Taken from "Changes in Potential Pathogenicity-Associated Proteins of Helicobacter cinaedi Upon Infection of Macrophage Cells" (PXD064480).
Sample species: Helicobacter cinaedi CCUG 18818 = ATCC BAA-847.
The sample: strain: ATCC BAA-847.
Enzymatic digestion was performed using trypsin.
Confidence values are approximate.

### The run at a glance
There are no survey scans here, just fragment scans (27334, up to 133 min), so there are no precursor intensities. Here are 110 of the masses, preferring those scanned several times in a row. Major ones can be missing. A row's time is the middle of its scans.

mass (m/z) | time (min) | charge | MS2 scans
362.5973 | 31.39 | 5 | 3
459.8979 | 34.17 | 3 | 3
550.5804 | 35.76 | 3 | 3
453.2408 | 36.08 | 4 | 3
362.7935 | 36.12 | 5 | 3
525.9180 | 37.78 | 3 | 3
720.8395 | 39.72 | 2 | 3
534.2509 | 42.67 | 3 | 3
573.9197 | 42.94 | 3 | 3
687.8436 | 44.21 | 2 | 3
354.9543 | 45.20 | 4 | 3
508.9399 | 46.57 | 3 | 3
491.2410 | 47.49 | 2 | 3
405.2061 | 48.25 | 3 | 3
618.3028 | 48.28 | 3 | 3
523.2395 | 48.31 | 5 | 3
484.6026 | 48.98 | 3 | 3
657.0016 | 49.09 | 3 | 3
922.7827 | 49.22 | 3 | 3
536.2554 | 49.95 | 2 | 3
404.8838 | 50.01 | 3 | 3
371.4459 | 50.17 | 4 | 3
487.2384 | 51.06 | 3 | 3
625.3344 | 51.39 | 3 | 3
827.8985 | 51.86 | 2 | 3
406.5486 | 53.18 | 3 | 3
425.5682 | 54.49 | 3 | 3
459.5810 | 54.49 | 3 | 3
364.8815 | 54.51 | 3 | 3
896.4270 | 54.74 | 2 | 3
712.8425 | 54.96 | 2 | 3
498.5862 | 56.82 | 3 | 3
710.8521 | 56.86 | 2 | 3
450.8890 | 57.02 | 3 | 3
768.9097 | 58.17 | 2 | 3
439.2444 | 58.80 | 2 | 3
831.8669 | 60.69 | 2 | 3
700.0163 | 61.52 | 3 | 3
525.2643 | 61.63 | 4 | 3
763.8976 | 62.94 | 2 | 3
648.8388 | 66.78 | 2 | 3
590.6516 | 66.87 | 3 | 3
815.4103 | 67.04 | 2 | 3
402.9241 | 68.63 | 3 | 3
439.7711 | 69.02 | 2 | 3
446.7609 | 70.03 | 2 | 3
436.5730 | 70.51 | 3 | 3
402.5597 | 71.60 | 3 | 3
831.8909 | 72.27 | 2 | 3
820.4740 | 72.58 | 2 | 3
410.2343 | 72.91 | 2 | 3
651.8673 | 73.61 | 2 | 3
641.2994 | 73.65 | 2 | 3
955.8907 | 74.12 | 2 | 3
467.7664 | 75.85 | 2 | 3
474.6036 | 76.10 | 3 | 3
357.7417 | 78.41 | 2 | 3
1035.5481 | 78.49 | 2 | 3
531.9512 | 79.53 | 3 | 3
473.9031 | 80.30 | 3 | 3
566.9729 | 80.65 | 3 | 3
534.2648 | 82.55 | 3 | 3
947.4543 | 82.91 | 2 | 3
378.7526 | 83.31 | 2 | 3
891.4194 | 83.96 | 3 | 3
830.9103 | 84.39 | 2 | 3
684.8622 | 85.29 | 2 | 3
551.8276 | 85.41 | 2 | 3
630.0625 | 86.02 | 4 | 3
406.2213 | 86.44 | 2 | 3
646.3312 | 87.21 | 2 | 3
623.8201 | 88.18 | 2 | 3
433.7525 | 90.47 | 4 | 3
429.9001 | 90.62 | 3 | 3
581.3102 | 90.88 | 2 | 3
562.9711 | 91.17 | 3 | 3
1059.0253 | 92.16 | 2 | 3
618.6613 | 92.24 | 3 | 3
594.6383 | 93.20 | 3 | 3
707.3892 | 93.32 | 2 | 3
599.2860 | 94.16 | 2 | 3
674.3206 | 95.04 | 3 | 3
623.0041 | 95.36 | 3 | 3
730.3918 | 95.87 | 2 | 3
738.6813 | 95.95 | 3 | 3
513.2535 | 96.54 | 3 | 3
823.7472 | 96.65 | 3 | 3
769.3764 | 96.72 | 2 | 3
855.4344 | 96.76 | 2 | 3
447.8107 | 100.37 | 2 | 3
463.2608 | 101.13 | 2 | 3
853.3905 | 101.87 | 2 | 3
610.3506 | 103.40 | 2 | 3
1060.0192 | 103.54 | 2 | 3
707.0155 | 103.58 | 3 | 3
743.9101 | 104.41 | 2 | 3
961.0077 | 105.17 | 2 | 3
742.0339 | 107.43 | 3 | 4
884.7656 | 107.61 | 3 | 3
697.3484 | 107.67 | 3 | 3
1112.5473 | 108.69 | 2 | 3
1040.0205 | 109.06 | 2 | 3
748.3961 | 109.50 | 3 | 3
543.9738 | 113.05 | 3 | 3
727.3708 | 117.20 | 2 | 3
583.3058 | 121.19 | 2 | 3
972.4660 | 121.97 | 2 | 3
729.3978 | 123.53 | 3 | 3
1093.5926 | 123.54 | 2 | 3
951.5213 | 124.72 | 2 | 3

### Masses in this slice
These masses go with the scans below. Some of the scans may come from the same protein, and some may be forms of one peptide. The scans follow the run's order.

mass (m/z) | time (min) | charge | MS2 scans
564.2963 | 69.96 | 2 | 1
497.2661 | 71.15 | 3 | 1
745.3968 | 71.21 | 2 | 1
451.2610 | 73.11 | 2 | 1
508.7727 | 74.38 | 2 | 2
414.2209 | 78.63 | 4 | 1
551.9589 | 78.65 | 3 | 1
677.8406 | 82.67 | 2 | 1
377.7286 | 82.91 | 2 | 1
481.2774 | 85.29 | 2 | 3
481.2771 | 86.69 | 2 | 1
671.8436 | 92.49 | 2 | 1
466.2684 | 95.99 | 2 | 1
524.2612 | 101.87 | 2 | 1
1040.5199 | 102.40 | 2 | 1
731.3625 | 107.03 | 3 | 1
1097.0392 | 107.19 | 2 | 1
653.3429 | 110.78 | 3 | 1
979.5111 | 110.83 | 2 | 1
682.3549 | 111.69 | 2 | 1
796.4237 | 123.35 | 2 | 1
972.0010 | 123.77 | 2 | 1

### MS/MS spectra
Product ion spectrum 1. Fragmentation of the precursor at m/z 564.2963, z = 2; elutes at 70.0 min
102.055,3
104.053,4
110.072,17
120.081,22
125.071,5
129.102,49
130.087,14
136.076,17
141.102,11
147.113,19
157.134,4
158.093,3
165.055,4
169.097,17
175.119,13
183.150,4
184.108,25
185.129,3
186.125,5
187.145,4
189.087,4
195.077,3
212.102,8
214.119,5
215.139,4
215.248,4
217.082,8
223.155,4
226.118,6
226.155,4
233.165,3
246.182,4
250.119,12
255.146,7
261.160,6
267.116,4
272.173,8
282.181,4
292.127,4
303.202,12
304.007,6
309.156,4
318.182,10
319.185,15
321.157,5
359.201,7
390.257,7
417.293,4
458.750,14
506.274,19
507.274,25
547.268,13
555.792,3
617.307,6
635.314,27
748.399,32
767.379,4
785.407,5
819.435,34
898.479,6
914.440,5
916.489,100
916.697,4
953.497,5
Labelled peaks: y1 +R (175.119); y2 +P (272.173); y3 +S (359.201); y4 +F (506.274); y5 +E (635.314); y6 +I (748.399); y7 +A (819.435); y8 +P (916.489); y8++ (458.750); y9++ +P (507.274); b2 +NP (212.102); b3 +P (309.156); y1-NH3 (158.093); y2-NH3 (255.146); y5-H2O (617.307); y8-H2O (898.479); b2-NH3 (195.077); b3-NH3 (292.127); a2 (184.108); internal-PA-CO (141.102); internal-AI-CO (157.134); internal-PA (169.097); internal-AI (185.129); internal-PAI (282.181); imm E (102.055); imm F (120.081)
Assignment: NPPAIEFSPR
Assignment confidence: secure, 99%
Other candidates: none in contention

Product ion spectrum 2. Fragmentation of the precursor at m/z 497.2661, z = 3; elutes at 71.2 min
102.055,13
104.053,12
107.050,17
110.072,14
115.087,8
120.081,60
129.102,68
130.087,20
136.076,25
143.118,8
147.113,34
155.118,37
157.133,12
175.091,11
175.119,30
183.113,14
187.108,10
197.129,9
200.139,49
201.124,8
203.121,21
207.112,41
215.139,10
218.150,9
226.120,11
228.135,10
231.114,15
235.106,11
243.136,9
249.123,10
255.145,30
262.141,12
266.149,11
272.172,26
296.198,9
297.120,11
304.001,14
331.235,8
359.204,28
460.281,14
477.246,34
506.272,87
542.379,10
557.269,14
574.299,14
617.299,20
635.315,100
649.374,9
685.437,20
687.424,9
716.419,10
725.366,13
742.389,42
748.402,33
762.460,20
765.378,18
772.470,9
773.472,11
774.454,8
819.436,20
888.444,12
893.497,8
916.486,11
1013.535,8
Compared with scan 1, the neutral mass is about 362.20 Da heavier. Shared peaks include that scan's y1, y2, y3, y4, y5, y6, y7 and y8. Shifted by that mass: scan 1's b2 to 574.299 (b5 here).
Labelled peaks: y1 +R (175.119); y2 +P (272.172); y3 +S (359.204); y4 +F (506.272); y5 +E (635.315); y6 +I (748.402); y7 +A (819.436); y8 +P (916.486); y9 +P (1013.535); b2 +SF (235.106); b4 +KN (477.246); b5 +P (574.299); b7 +PA (742.389); y2-NH3 (255.145); y5-H2O (617.299); b5-NH3 (557.269); b7-NH3 (725.366); a2 (207.112); internal-IE-CO (215.139); internal-IE (243.136); internal-PPA (266.149); imm E (102.055); imm F (120.081)
Assignment: SFKNPPAIEFSPR
Assignment confidence: secure, 99%
Other candidates: none in contention

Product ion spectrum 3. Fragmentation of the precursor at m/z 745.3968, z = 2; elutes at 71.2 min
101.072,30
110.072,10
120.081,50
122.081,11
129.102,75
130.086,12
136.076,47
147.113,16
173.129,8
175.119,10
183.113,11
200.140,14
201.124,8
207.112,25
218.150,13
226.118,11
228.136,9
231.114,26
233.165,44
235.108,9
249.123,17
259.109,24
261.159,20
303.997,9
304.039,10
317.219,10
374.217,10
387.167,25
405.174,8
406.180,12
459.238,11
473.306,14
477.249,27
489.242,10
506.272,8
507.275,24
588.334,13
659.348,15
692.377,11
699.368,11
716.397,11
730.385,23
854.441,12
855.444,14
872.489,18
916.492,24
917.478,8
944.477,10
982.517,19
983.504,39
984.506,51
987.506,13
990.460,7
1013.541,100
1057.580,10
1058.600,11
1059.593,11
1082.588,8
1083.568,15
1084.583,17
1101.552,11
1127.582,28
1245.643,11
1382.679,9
The same neutral mass as scan 2, in a different charge state and at about the same time. The peaks in common include scan 2's b2, b4, y1, y4, y8 and y9.
Labelled peaks: y1 +R (175.119); y4 +FSP (506.272); y8 (916.492); y9 +P (1013.541); y9++ (507.275); y10 +N (1127.582); b2 +SF (235.108); b4 +KN (477.249); b9 (984.506); y4-NH3 (489.242); y6-H2O (730.385); b4-H2O (459.238); a2 (207.112); imm F (120.081)
Assignment: SFKNPPAIEFSPR
Assignment confidence: secure, 99%
Other candidates: none in contention

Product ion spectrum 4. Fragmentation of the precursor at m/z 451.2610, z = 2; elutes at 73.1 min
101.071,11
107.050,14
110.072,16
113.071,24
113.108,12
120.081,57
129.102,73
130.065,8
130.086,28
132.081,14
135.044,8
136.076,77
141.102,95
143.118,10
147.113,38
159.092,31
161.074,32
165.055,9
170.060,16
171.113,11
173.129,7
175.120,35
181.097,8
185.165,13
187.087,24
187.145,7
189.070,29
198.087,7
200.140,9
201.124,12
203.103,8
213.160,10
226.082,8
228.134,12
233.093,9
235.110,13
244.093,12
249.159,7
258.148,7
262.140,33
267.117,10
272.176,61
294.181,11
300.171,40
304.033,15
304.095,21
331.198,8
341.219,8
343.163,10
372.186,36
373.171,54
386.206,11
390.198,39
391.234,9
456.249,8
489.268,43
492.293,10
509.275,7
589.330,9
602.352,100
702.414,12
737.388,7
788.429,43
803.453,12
Labelled peaks: y1 +K (147.113); y2 +D (262.140); y3 +Q (390.198); y4 +V (489.268); y5 +L (602.352); y6 +W (788.429); b2 +IW (300.171); y1-H2O (129.102); y1-NH3 (130.086); y3-H2O (372.186); y3-NH3 (373.171); y6-NH3++ (386.206); a2 (272.176); internal-LVQ (341.219); internal-VQD (343.163); internal-LVQD (456.249); imm Q (101.071); imm W (159.092)
Assignment: IWLVQDK
Assignment confidence: secure, 99%
Other candidates: none in contention

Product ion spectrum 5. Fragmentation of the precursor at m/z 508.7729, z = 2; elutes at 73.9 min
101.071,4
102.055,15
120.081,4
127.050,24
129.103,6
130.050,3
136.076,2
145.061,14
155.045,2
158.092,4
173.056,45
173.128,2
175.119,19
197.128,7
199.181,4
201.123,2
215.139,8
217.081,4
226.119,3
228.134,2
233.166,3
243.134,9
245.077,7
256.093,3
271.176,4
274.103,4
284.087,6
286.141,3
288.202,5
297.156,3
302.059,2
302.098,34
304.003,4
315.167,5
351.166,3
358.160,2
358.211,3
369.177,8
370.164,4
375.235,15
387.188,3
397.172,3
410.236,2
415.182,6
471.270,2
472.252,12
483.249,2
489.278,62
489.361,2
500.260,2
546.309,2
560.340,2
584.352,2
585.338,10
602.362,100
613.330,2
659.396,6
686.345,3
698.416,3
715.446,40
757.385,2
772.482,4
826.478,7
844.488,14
Labelled peaks: y1 +R (175.119); y2 +L (288.202); y3 +S (375.235); y4 +N (489.278); y5 +L (602.362); y6 +L (715.446); y7 +E (844.488); b2 +GD (173.056); b3 +E (302.098); b4 +L (415.182); y1-NH3 (158.092); y2-NH3 (271.176); y3-NH3 (358.211); y4-H2O (471.270); y4-NH3 (472.252); y5-H2O (584.352); y5-NH3 (585.338); y6-NH3 (698.416); y7-H2O (826.478); b2-H2O (155.045); b3-H2O (284.087); b4-H2O (397.172); a2 (145.061); a3 (274.103); a4 (387.188); precursor-NH3++ (500.260); internal-SL-CO (173.128); internal-SL (201.123); internal-EL-CO (215.139); internal-DE-CO (217.081); internal-LN (228.134); internal-EL (243.134); internal-DE (245.077); internal-LNS-H2O (297.156); internal-LNS (315.167); internal-DEL (358.160); imm E (102.055)
Assignment: GDELLNSLR
Assignment confidence: secure, 99%
Other candidates: none in contention

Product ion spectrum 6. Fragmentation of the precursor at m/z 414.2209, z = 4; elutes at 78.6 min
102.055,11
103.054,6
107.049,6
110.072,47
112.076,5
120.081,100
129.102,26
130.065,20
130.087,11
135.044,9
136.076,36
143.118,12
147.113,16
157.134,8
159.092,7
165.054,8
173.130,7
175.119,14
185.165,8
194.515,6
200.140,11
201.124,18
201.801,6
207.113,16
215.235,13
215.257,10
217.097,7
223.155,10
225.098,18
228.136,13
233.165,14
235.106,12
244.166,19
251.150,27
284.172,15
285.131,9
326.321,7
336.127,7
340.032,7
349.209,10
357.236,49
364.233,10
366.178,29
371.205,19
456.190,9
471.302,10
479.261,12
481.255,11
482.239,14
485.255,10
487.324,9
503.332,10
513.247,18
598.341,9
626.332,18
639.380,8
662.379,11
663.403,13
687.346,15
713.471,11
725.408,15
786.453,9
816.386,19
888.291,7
Labelled peaks: y1 +K (147.113); y2 +H (284.172); y3 +S (371.205); y6 +STQ (687.346); y7 +E (816.386); b5 (626.332); y1-H2O (129.102); y1-NH3 (130.087); y4-H2O (481.255); y4-NH3 (482.239); a2 (233.165); internal-LHL (364.233); internal-DLH (366.178); internal-DLHL (479.261); internal-FDLH (513.247); imm E (102.055); imm H (110.072); imm F (120.081)
Assignment: LFDLHLVESTQSHK
Assignment confidence: probable, 90%
Other candidates: none in contention

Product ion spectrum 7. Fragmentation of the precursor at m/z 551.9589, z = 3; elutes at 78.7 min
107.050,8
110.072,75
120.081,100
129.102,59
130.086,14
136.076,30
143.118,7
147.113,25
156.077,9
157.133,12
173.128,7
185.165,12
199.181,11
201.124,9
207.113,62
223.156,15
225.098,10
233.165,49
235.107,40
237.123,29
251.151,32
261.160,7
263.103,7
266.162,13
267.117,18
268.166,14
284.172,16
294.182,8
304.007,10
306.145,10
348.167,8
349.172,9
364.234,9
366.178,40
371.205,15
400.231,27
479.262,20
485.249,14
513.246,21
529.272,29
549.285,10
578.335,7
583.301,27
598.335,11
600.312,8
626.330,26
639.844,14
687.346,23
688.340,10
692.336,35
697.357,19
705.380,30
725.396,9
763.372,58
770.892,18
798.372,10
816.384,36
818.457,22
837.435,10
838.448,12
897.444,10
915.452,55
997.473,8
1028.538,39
Same neutral mass as scan 6, at another charge and at about the same time. The peaks in common include that scan's b5, y1, y2, y3, y6 and y7.
Labelled peaks: y1 +K (147.113); y2 +H (284.172); y3 +S (371.205); y5 +TQ (600.312); y6 +S (687.346); y7 +E (816.384); y8 +V (915.452); y9 +L (1028.538); y10++ +H (583.301); y11++ +L (639.844); y12++ +D (697.357); y13++ +F (770.892); b2 +LF (261.160); b5 +DLH (626.330); y1-H2O (129.102); y1-NH3 (130.086); y2-H2O (266.162); y7-H2O (798.372); y8-H2O (897.444); a2 (233.165); a5 (598.335); internal-LH-CO (223.156); internal-SH (225.098); internal-FD-CO (235.107); internal-LH (251.151); internal-FD (263.103); internal-LHL (364.234); internal-DLH (366.178); internal-DLHL (479.262); internal-FDLH (513.246); imm H (110.072); imm F (120.081)
Assignment: LFDLHLVESTQSHK
Assignment confidence: secure, 99%
Other candidates: none in contention

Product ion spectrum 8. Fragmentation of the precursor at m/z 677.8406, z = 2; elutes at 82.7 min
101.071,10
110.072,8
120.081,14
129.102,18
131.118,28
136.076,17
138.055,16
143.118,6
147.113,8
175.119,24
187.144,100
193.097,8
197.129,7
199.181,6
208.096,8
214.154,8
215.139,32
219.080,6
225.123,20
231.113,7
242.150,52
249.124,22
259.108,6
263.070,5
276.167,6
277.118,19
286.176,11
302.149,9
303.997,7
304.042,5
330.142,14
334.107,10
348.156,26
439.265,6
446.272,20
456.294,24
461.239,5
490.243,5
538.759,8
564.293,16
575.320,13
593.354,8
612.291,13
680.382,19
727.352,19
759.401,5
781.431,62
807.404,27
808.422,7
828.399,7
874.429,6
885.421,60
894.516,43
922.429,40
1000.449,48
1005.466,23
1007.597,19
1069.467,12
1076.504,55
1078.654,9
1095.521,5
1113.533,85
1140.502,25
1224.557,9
Labelled peaks: y1 +R (175.119); y5 (564.293); y6 +Y (727.352); y7 +T (828.399); y8 +G (885.421); y9 +D (1000.449); y10 +L (1113.533); b2 +IQ (242.150); y4-NH3 (490.243); y10-H2O (1095.521); y11-NH3 (1224.557); y11-H2O++ (612.291); b2-NH3 (225.123); a2 (214.154); imm Q (101.071); imm F (120.081); imm Y (136.076)
Assignment: IQLDGTYGNAFR
Assignment confidence: secure, 99%
Other candidates: none in contention
Probable co-eluting peptide: TIAM[+15.9949]DMTEGLTR, charge 2, m/z 677.82; its peaks: b2 (215.139); y2 (276.167); b3 (286.176); y4 (446.272); y7 (807.404); y8 (922.429); y9 (1069.467); y10 (1140.502)

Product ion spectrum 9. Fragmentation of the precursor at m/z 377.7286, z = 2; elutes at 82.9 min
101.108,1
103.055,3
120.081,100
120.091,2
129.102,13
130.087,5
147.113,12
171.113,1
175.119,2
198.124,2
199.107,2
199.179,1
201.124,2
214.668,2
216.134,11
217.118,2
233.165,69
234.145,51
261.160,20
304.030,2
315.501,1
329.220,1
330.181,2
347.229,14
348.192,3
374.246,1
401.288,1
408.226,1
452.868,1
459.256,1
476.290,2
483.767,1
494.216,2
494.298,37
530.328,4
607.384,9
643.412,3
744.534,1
Labelled peaks: none
Assignment: no reliable match

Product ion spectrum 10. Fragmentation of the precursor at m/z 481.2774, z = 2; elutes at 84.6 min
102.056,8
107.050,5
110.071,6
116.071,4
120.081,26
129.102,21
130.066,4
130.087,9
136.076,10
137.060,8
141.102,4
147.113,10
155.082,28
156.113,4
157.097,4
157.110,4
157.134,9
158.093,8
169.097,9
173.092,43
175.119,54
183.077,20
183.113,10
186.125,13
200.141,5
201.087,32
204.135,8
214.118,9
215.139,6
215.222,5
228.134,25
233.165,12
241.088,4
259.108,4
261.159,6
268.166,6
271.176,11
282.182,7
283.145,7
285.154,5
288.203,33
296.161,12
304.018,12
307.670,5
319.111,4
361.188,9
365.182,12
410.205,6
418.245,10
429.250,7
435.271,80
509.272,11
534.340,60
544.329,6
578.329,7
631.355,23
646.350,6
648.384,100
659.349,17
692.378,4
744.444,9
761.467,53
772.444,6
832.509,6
Labelled peaks: y1 +R (175.119); y2 +I (288.203); y3 +F (435.271); y4 +V (534.340); y5 +N (648.384); y6 +L (761.467); y7 +A (832.509); b2 +EA (201.087); y1-H2O (157.110); y1-NH3 (158.093); y2-NH3 (271.176); y3-NH3 (418.245); y5-NH3 (631.355); y6-NH3 (744.444); b2-H2O (183.077); b3-H2O (296.161); b4-H2O (410.205); b5-H2O (509.272); a1 (102.056); a2 (173.092); internal-NV-CO (186.125); internal-LN-CO (200.141); internal-NV (214.118); internal-LN (228.134); internal-FI-CO (233.165); internal-FI (261.159); internal-NVF (361.188); imm F (120.081)
Assignment: EALNVFIR
Assignment confidence: secure, 99%
Other candidates: none in contention

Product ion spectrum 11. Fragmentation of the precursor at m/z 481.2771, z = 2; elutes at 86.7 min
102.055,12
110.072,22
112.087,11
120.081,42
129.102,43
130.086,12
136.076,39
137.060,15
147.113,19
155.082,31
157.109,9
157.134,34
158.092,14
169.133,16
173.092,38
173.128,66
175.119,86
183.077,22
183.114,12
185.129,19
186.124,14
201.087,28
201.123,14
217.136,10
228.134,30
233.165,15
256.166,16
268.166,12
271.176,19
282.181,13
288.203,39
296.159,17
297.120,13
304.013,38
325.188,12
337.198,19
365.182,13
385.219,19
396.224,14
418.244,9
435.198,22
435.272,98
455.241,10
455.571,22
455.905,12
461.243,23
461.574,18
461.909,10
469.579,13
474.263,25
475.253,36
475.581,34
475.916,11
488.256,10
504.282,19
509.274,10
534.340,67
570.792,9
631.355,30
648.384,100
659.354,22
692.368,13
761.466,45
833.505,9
The same precursor as scan 10, but 2 min later. Shared peaks include scan 10's b2, y1, y2, y3, y4, y5 and y6.
Labelled peaks: y1 +R (175.119); y2 +I (288.203); y3 +F (435.272); y4 +V (534.340); y5 +N (648.384); y6 +L (761.466); b2 +EA (201.087); y1-H2O (157.109); y1-NH3 (158.092); y2-NH3 (271.176); y3-NH3 (418.244); y5-NH3 (631.355); b2-H2O (183.077); b3-H2O (296.159); b5-H2O (509.274); a1 (102.055); a2 (173.092); internal-AL-CO (157.134); internal-AL (185.129); internal-LN (228.134); imm R-NH3 (112.087); imm F (120.081)
Assignment: EALNVFIR
Assignment confidence: secure, 99%
Other candidates: none in contention

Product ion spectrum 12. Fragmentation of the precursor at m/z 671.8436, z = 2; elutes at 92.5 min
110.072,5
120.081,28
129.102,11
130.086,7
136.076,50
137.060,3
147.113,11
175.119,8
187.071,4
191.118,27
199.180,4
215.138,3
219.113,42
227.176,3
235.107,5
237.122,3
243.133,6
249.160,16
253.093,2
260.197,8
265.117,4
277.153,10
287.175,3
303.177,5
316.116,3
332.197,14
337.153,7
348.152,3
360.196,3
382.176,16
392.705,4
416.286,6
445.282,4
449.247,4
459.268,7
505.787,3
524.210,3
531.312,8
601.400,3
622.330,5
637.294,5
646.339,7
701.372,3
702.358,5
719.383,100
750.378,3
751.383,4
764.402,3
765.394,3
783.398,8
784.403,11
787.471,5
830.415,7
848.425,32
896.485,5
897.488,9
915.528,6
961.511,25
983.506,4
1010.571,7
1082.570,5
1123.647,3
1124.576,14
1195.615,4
Labelled peaks: y1 +R (175.119); y3 +GA (303.177); y5 +GV (459.268); y6 +Y (622.330); y7 +P (719.383); y7++ (360.196); y8 +E (848.425); y9 +L (961.511); y10 +Y (1124.576); y11 +A (1195.615); b2 +FA (219.113); b3 +Y (382.176); y7-NH3 (702.358); y8-H2O (830.415); a2 (191.118); internal-LE-CO (215.138); internal-AY (235.107); internal-LE (243.133); internal-YL-CO (249.160); internal-YL (277.153); imm F (120.081); imm Y (136.076)
Assignment: FAYLEPYGVGAR
Assignment confidence: secure, 99%
Other candidates: none in contention

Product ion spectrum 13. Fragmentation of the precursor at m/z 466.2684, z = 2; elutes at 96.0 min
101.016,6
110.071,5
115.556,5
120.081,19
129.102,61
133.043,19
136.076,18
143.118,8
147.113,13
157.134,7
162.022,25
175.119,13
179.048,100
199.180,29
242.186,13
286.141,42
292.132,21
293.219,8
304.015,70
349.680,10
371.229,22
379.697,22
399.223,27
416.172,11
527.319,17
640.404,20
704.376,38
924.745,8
Labelled peaks: y1 +C[+57.0215] (179.048); y2 +L (292.132); b2 +LK (242.186); b5 +IGD (527.319); b6 +I (640.404); internal-IGD (286.141); internal-IGDI (399.223); imm C(cam) (133.043)
Assignment: LKIGDILC[+57.0215]
Assignment confidence: favoured, 80%
Other candidates: none in contention

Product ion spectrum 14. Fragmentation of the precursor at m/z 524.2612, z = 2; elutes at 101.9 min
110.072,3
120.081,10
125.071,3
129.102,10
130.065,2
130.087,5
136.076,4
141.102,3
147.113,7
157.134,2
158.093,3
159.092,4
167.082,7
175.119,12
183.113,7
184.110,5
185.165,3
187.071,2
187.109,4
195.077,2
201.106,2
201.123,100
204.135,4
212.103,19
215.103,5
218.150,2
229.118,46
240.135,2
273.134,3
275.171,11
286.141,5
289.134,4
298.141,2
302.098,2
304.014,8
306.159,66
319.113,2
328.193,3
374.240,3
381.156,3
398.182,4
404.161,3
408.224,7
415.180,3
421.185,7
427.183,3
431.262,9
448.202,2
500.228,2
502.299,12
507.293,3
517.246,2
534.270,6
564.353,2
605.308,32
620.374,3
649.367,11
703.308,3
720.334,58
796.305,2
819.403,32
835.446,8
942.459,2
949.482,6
Labelled peaks: y1 +R (175.119); y2 +M (306.159); y3 +D (421.185); y4 +L (534.270); y5 +A (605.308); y6 +D (720.334); y7 +V (819.403); b2 +DL (229.118); y1-NH3 (158.093); y2-NH3 (289.134); y3-NH3 (404.161); y4-NH3 (517.246); y6-NH3 (703.308); a2 (201.123); internal-DA (187.071); internal-VD-CO (187.109); internal-VD (215.103); internal-VDA (286.141); internal-DALD (415.180)
Assignment: DLVDALDMR
Assignment confidence: secure, 99%
Other candidates: none in contention

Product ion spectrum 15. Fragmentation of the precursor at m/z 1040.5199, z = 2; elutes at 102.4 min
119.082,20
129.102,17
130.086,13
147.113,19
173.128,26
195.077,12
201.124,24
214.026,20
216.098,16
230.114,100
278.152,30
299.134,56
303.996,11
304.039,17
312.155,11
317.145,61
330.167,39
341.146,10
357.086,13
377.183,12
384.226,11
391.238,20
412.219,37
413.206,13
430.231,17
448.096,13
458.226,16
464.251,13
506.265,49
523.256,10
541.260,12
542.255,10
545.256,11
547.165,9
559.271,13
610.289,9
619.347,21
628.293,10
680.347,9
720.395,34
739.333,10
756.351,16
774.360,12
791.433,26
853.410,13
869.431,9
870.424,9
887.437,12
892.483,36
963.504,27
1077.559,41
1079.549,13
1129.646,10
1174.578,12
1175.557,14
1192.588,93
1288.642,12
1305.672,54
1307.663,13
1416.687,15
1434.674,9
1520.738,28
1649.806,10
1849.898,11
Labelled peaks: none
Assignment: no confident match

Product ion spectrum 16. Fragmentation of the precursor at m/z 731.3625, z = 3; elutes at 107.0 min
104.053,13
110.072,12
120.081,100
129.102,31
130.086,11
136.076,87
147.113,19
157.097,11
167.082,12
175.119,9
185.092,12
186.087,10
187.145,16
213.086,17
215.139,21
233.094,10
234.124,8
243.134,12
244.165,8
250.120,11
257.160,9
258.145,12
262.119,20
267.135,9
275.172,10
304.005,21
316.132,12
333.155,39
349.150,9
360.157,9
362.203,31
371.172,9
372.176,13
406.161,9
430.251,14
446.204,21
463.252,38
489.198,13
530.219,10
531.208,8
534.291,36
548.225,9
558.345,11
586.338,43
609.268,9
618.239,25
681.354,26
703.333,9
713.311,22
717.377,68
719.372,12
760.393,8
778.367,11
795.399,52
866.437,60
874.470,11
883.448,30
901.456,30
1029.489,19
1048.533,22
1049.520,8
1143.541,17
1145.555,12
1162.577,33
Labelled peaks: y1 +K (147.113); y2 +Q (275.172); y3 +S (362.203); y4 +T (463.252); y5 +A (534.291); y6 +F (681.354); y7 +N (795.399); y8 +A (866.437); y9 +Y (1029.489); y10 +N (1143.541); b4 (430.251); b6 +GV (586.338); b7 +M (717.377); b9 +PS (901.456); b10 +F (1048.533); b11 +N (1162.577); y1-H2O (129.102); y1-NH3 (130.086); y2-H2O (257.160); y2-NH3 (258.145); y7-NH3 (778.367); b9-H2O (883.448); b11-NH3 (1145.555); a6 (558.345); internal-GV (157.097); internal-PS-H2O (167.082); internal-PS (185.092); internal-AN (186.087); internal-FN-CO (234.124); internal-FN (262.119); internal-MPS (316.132); internal-ANF (333.155); internal-SFN (349.150); internal-PSFN (446.204); internal-PSFNY (609.268); imm M (104.053); imm F (120.081); imm Y (136.076)
Assignment: KGMIGVMPSFNYANFATSQK selected as M+1
Assignment confidence: secure, 99%
Other candidates: none in contention

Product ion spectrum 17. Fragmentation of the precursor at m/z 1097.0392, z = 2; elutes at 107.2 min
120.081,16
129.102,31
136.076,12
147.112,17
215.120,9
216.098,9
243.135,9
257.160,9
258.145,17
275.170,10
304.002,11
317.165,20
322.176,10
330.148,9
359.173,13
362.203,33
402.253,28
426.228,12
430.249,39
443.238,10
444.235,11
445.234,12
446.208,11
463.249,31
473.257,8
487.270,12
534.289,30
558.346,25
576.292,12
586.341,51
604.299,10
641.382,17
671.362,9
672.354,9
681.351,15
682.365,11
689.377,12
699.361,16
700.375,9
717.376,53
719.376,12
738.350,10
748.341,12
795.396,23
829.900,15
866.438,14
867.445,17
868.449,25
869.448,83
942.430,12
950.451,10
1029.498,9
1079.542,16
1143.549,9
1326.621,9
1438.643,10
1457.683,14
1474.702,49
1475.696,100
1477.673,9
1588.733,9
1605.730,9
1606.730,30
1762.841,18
Labelled peaks: y1 +K (147.112); y2 +Q (275.170); y3 +S (362.203); y4 +T (463.249); y5 +A (534.289); y6 +F (681.351); y7 +N (795.396); y8 +A (866.438); y9 +Y (1029.498); y10 +N (1143.549); y13 +PSF (1474.702); y14 +M (1605.730); b3 +KGM (317.165); b4 +I (430.249); b5 +G (487.270); b6 +V (586.341); b7 +M (717.376); y1-H2O (129.102); y2-H2O (257.160); y2-NH3 (258.145); y4-H2O (445.234); y13-NH3 (1457.683); y14-NH3 (1588.733); b7-H2O (699.361); b18-NH3++ (950.451); a4 (402.253); a6 (558.346); internal-SQ (216.098); internal-GMIG (359.173); imm F (120.081); imm Y (136.076); y8 iso1 (867.445); y8 iso2 (868.449); y13 iso1 (1475.696); y14 iso1 (1606.730)
Assignment: KGMIGVMPSFNYANFATSQK selected as M+2
Assignment confidence: probable, 90%
Other candidates: KGMIGVMPSFN[+0.9840]YANFATSQK selected as M+1 (outside chance, 5%)
Either deamidation, or the instrument picked a heavier isotope.

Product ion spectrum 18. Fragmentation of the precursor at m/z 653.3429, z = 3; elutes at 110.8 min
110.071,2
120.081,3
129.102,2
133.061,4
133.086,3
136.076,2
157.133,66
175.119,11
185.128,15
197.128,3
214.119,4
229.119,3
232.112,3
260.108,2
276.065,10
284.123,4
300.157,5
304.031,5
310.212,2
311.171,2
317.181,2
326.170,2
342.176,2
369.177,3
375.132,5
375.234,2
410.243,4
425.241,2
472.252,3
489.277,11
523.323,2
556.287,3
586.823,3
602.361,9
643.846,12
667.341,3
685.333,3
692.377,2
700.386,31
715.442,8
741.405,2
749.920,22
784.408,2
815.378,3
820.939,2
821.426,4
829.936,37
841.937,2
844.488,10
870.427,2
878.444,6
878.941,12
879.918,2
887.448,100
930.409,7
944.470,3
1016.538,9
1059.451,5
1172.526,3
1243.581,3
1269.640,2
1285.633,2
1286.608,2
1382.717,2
Compared with scan 5, the neutral mass is about 941.48 Da heavier. Recurring here: scan 5's y1, y3, y4, y5, y6 and y7. Moved by the same mass: that scan's b3 to 1243.581 (b11 here).
Labelled peaks: y1 +R (175.119); y3 +SL (375.234); y4 +N (489.277); y5 +L (602.361); y6 +L (715.442); y7 +E (844.488); y9 +GD (1016.538); y10++ +R (586.823); y11++ +N (643.846); y12++ +L (700.386); y13++ +V (749.920); y14++ +C[+57.0215] (829.936); y15++ +D (887.448); b2 +AI (185.128); b3 +D (300.157); b11 (1243.581); y4-NH3 (472.252); y13-NH3++ (741.405); y14-NH3++ (821.426); y15-H2O++ (878.444); y15-NH3++ (878.941); a2 (157.133); internal-ID (229.119); internal-C[+57.0215]V-CO (232.112); internal-C[+57.0215]V (260.108); internal-DC[+57.0215] (276.065); internal-DC[+57.0215]V (375.132)
Assignment: AIDC[+57.0215]VLNRGDELLNSLR
Assignment confidence: secure, 99%
Other candidates: none in contention

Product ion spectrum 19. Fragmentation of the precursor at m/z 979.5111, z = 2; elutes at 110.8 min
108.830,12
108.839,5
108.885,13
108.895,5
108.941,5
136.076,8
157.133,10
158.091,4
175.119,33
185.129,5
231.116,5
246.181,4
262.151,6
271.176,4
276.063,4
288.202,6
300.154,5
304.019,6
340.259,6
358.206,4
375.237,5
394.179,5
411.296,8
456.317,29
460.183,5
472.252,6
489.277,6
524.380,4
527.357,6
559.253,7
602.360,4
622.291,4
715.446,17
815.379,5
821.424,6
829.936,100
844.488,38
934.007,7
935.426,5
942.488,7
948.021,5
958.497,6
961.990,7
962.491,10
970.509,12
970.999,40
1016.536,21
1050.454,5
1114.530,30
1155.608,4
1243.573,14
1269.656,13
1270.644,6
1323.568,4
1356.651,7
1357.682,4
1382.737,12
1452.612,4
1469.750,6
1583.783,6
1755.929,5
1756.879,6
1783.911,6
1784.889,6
The same neutral mass as scan 18, in a different charge state and at about the same time. The peaks in common include that scan's y1, y3, y4, y5, y6, y7, y9 and y14++.
Labelled peaks: y1 +R (175.119); y2 +L (288.202); y3 +S (375.237); y4 +N (489.277); y5 +L (602.360); y6 +L (715.446); y7 +E (844.488); y9 +GD (1016.536); y14++ (829.936); b2 +AI (185.129); b3 +D (300.154); b4 +C[+57.0215] (460.183); b5 +V (559.253); b8 +LNR (942.488); b10 +GD (1114.530); b11 +E (1243.573); b11++ (622.291); b12 +L (1356.651); b13 +L (1469.750); b14 +N (1583.783); b16 +SL (1783.911); y1-NH3 (158.091); y2-NH3 (271.176); y3-NH3 (358.206); y4-NH3 (472.252); y10-NH3 (1155.608); y11-NH3 (1269.656); y12-NH3 (1382.737); y14-NH3++ (821.424); y15-NH3 (1756.879); a2 (157.133); precursor-H2O++ (970.509); precursor-NH3++ (970.999); internal-DC[+57.0215] (276.063)
Assignment: AIDC[+57.0215]VLNRGDELLNSLR
Assignment confidence: secure, 99%
Other candidates: none in contention
Probable co-eluting peptide: MVYIEC[+57.0215]IDAQEVMDSR, charge 2, m/z 979.94; its peaks: b2 (231.116); y2 (262.151); b3 (394.179); y8 (935.426); y9 (1050.454); y11 (1323.568); y12 (1452.612)

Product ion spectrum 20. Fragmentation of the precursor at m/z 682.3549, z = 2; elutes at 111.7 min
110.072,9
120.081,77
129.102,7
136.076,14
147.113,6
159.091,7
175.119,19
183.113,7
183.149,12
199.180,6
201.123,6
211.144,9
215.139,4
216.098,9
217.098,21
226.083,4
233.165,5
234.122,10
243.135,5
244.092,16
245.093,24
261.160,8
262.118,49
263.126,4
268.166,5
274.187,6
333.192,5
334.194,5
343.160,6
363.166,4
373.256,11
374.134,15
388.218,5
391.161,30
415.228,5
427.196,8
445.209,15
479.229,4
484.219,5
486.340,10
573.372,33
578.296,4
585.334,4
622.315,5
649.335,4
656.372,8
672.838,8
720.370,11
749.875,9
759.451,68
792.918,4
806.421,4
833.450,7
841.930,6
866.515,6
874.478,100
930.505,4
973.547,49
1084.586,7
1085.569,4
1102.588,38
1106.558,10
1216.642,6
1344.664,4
Labelled peaks: y1 +R (175.119); y2 +V (274.187); y3 +V (373.256); y4 +I (486.340); y5 +S (573.372); y6 +W (759.451); y7 +D (874.478); y8 +V (973.547); y9 +E (1102.588); y10 +N (1216.642); b2 +FN (262.118); b3 +E (391.161); y9-H2O (1084.586); y9-NH3 (1085.569); b2-NH3 (245.093); b3-NH3 (374.134); a2 (234.122); a3 (363.166); internal-SI-H2O (183.113); internal-SI (201.123); internal-NE-CO (216.098); internal-NE-H2O (226.083); internal-NE (244.092); internal-NEV (343.160); imm F (120.081); imm W (159.091)
Assignment: FNEVDWSIVVR
Assignment confidence: secure, 99%
Other candidates: none in contention

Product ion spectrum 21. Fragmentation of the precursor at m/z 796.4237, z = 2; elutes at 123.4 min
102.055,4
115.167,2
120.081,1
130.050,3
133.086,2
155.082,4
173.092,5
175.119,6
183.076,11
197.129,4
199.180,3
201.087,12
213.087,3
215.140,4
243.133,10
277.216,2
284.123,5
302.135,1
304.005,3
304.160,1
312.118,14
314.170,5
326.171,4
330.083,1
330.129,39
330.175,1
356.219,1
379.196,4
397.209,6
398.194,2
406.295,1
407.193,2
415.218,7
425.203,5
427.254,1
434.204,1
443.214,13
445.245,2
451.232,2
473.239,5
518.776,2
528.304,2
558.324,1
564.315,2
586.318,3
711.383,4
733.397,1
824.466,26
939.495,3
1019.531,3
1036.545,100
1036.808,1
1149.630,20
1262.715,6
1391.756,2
Labelled peaks: y1 +R (175.119); y2 +E (304.160); y3 +F (451.232); y4 +I (564.315); y5 +F (711.383); y6 +I (824.466); y7 +D (939.495); y8 +P (1036.545); y8++ (518.776); y9 +I (1149.630); y10 +I (1262.715); y11 +E (1391.756); b2 +EA (201.087); b3 +E (330.129); b4 +I (443.214); y3-NH3 (434.204); b2-H2O (183.076); b3-H2O (312.118); b4-H2O (425.203); a1 (102.055); a2 (173.092); a3 (302.135); a4 (415.218); internal-PD (213.087); internal-EI-CO (215.140); internal-EI (243.133); internal-AEI (314.170); internal-IPD (326.171); internal-EII (356.219); internal-AEII (427.254); internal-PDIF (473.239); internal-PDIFIF (733.397); imm F (120.081)
Assignment: EAEIIPDIFIFER
Assignment confidence: secure, 99%
Other candidates: none in contention

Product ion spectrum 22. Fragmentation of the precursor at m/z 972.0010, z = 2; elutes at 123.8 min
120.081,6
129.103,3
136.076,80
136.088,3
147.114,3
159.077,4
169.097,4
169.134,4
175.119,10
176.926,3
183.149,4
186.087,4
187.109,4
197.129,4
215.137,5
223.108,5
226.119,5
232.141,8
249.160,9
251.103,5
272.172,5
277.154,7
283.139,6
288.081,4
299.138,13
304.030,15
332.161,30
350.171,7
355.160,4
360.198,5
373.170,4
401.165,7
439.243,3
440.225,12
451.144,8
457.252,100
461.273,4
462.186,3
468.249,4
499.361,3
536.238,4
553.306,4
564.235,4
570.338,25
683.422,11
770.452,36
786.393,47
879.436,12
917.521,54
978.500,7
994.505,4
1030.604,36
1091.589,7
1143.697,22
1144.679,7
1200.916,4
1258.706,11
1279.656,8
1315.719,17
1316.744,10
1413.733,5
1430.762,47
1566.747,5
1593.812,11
Labelled peaks: none
Assignment: unknown

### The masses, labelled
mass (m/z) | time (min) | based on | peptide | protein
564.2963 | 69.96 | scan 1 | NPPAIEFSPR | rpoN
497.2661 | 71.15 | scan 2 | SFKNPPAIEFSPR | rpoN
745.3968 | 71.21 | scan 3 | SFKNPPAIEFSPR | rpoN
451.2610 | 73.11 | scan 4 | IWLVQDK | Outer membrane protein (A0AAI8QH07)
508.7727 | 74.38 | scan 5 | GDELLNSLR | NADH dehydrogenase subunit E (A0AAI8MLR3)
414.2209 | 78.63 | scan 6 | LFDLHLVESTQSHK | fmt
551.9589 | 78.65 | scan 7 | LFDLHLVESTQSHK | fmt
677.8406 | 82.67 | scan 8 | IQLDGTYGNAFR | Outer membrane protein (A0AAI8QH07)
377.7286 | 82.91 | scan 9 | unknown | -
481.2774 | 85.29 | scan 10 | EALNVFIR | fixP
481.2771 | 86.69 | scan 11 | EALNVFIR | fixP
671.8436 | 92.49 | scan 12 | FAYLEPYGVGAR | rpoN
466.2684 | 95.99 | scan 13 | LKIGDILC[+57.0215] (uncertain) | fmt, if the peptide is right
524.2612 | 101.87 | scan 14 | DLVDALDMR | rpoN
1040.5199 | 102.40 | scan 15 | unknown | -
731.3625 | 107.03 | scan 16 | KGMIGVMPSFNYANFATSQK selected as M+1 | fixP
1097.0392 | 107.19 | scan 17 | KGMIGVMPSFNYANFATSQK selected as M+2 | fixP
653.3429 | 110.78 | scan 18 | AIDC[+57.0215]VLNRGDELLNSLR | NADH dehydrogenase subunit E (A0AAI8MLR3)
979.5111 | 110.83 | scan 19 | AIDC[+57.0215]VLNRGDELLNSLR | NADH dehydrogenase subunit E (A0AAI8MLR3)
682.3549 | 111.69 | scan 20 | FNEVDWSIVVR | NADH dehydrogenase subunit E (A0AAI8MLR3)
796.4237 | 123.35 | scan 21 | EAEIIPDIFIFER | rpoN
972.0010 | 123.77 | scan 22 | unknown | -

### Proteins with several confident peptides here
- Scans 1, 2, 3, 12, 14 and 21: 5 peptides of RNA polymerase factor sigma-54 (rpoN, A0AAI8MKL6). These scans cover residues 149-160, 211-236 and 287-295 of its 435 residues.
- Scans 4 and 8: 2 peptides of Outer membrane protein (HCBAA847_1056, A0AAI8QH07). These scans cover residues 207-225 of its 243 residues.
- Scans 5, 18, 19 and 20: 3 peptides of NADH dehydrogenase subunit E (HCBAA847_0674, A0AAI8MLR3). These scans cover residues 45-72 of its 75 residues.
- Scans 10, 11, 16 and 17: 2 peptides of Cytochrome c oxidase subunit III (fixP, A0AAI8QI59). These scans cover residues 255-282 of its 289 residues.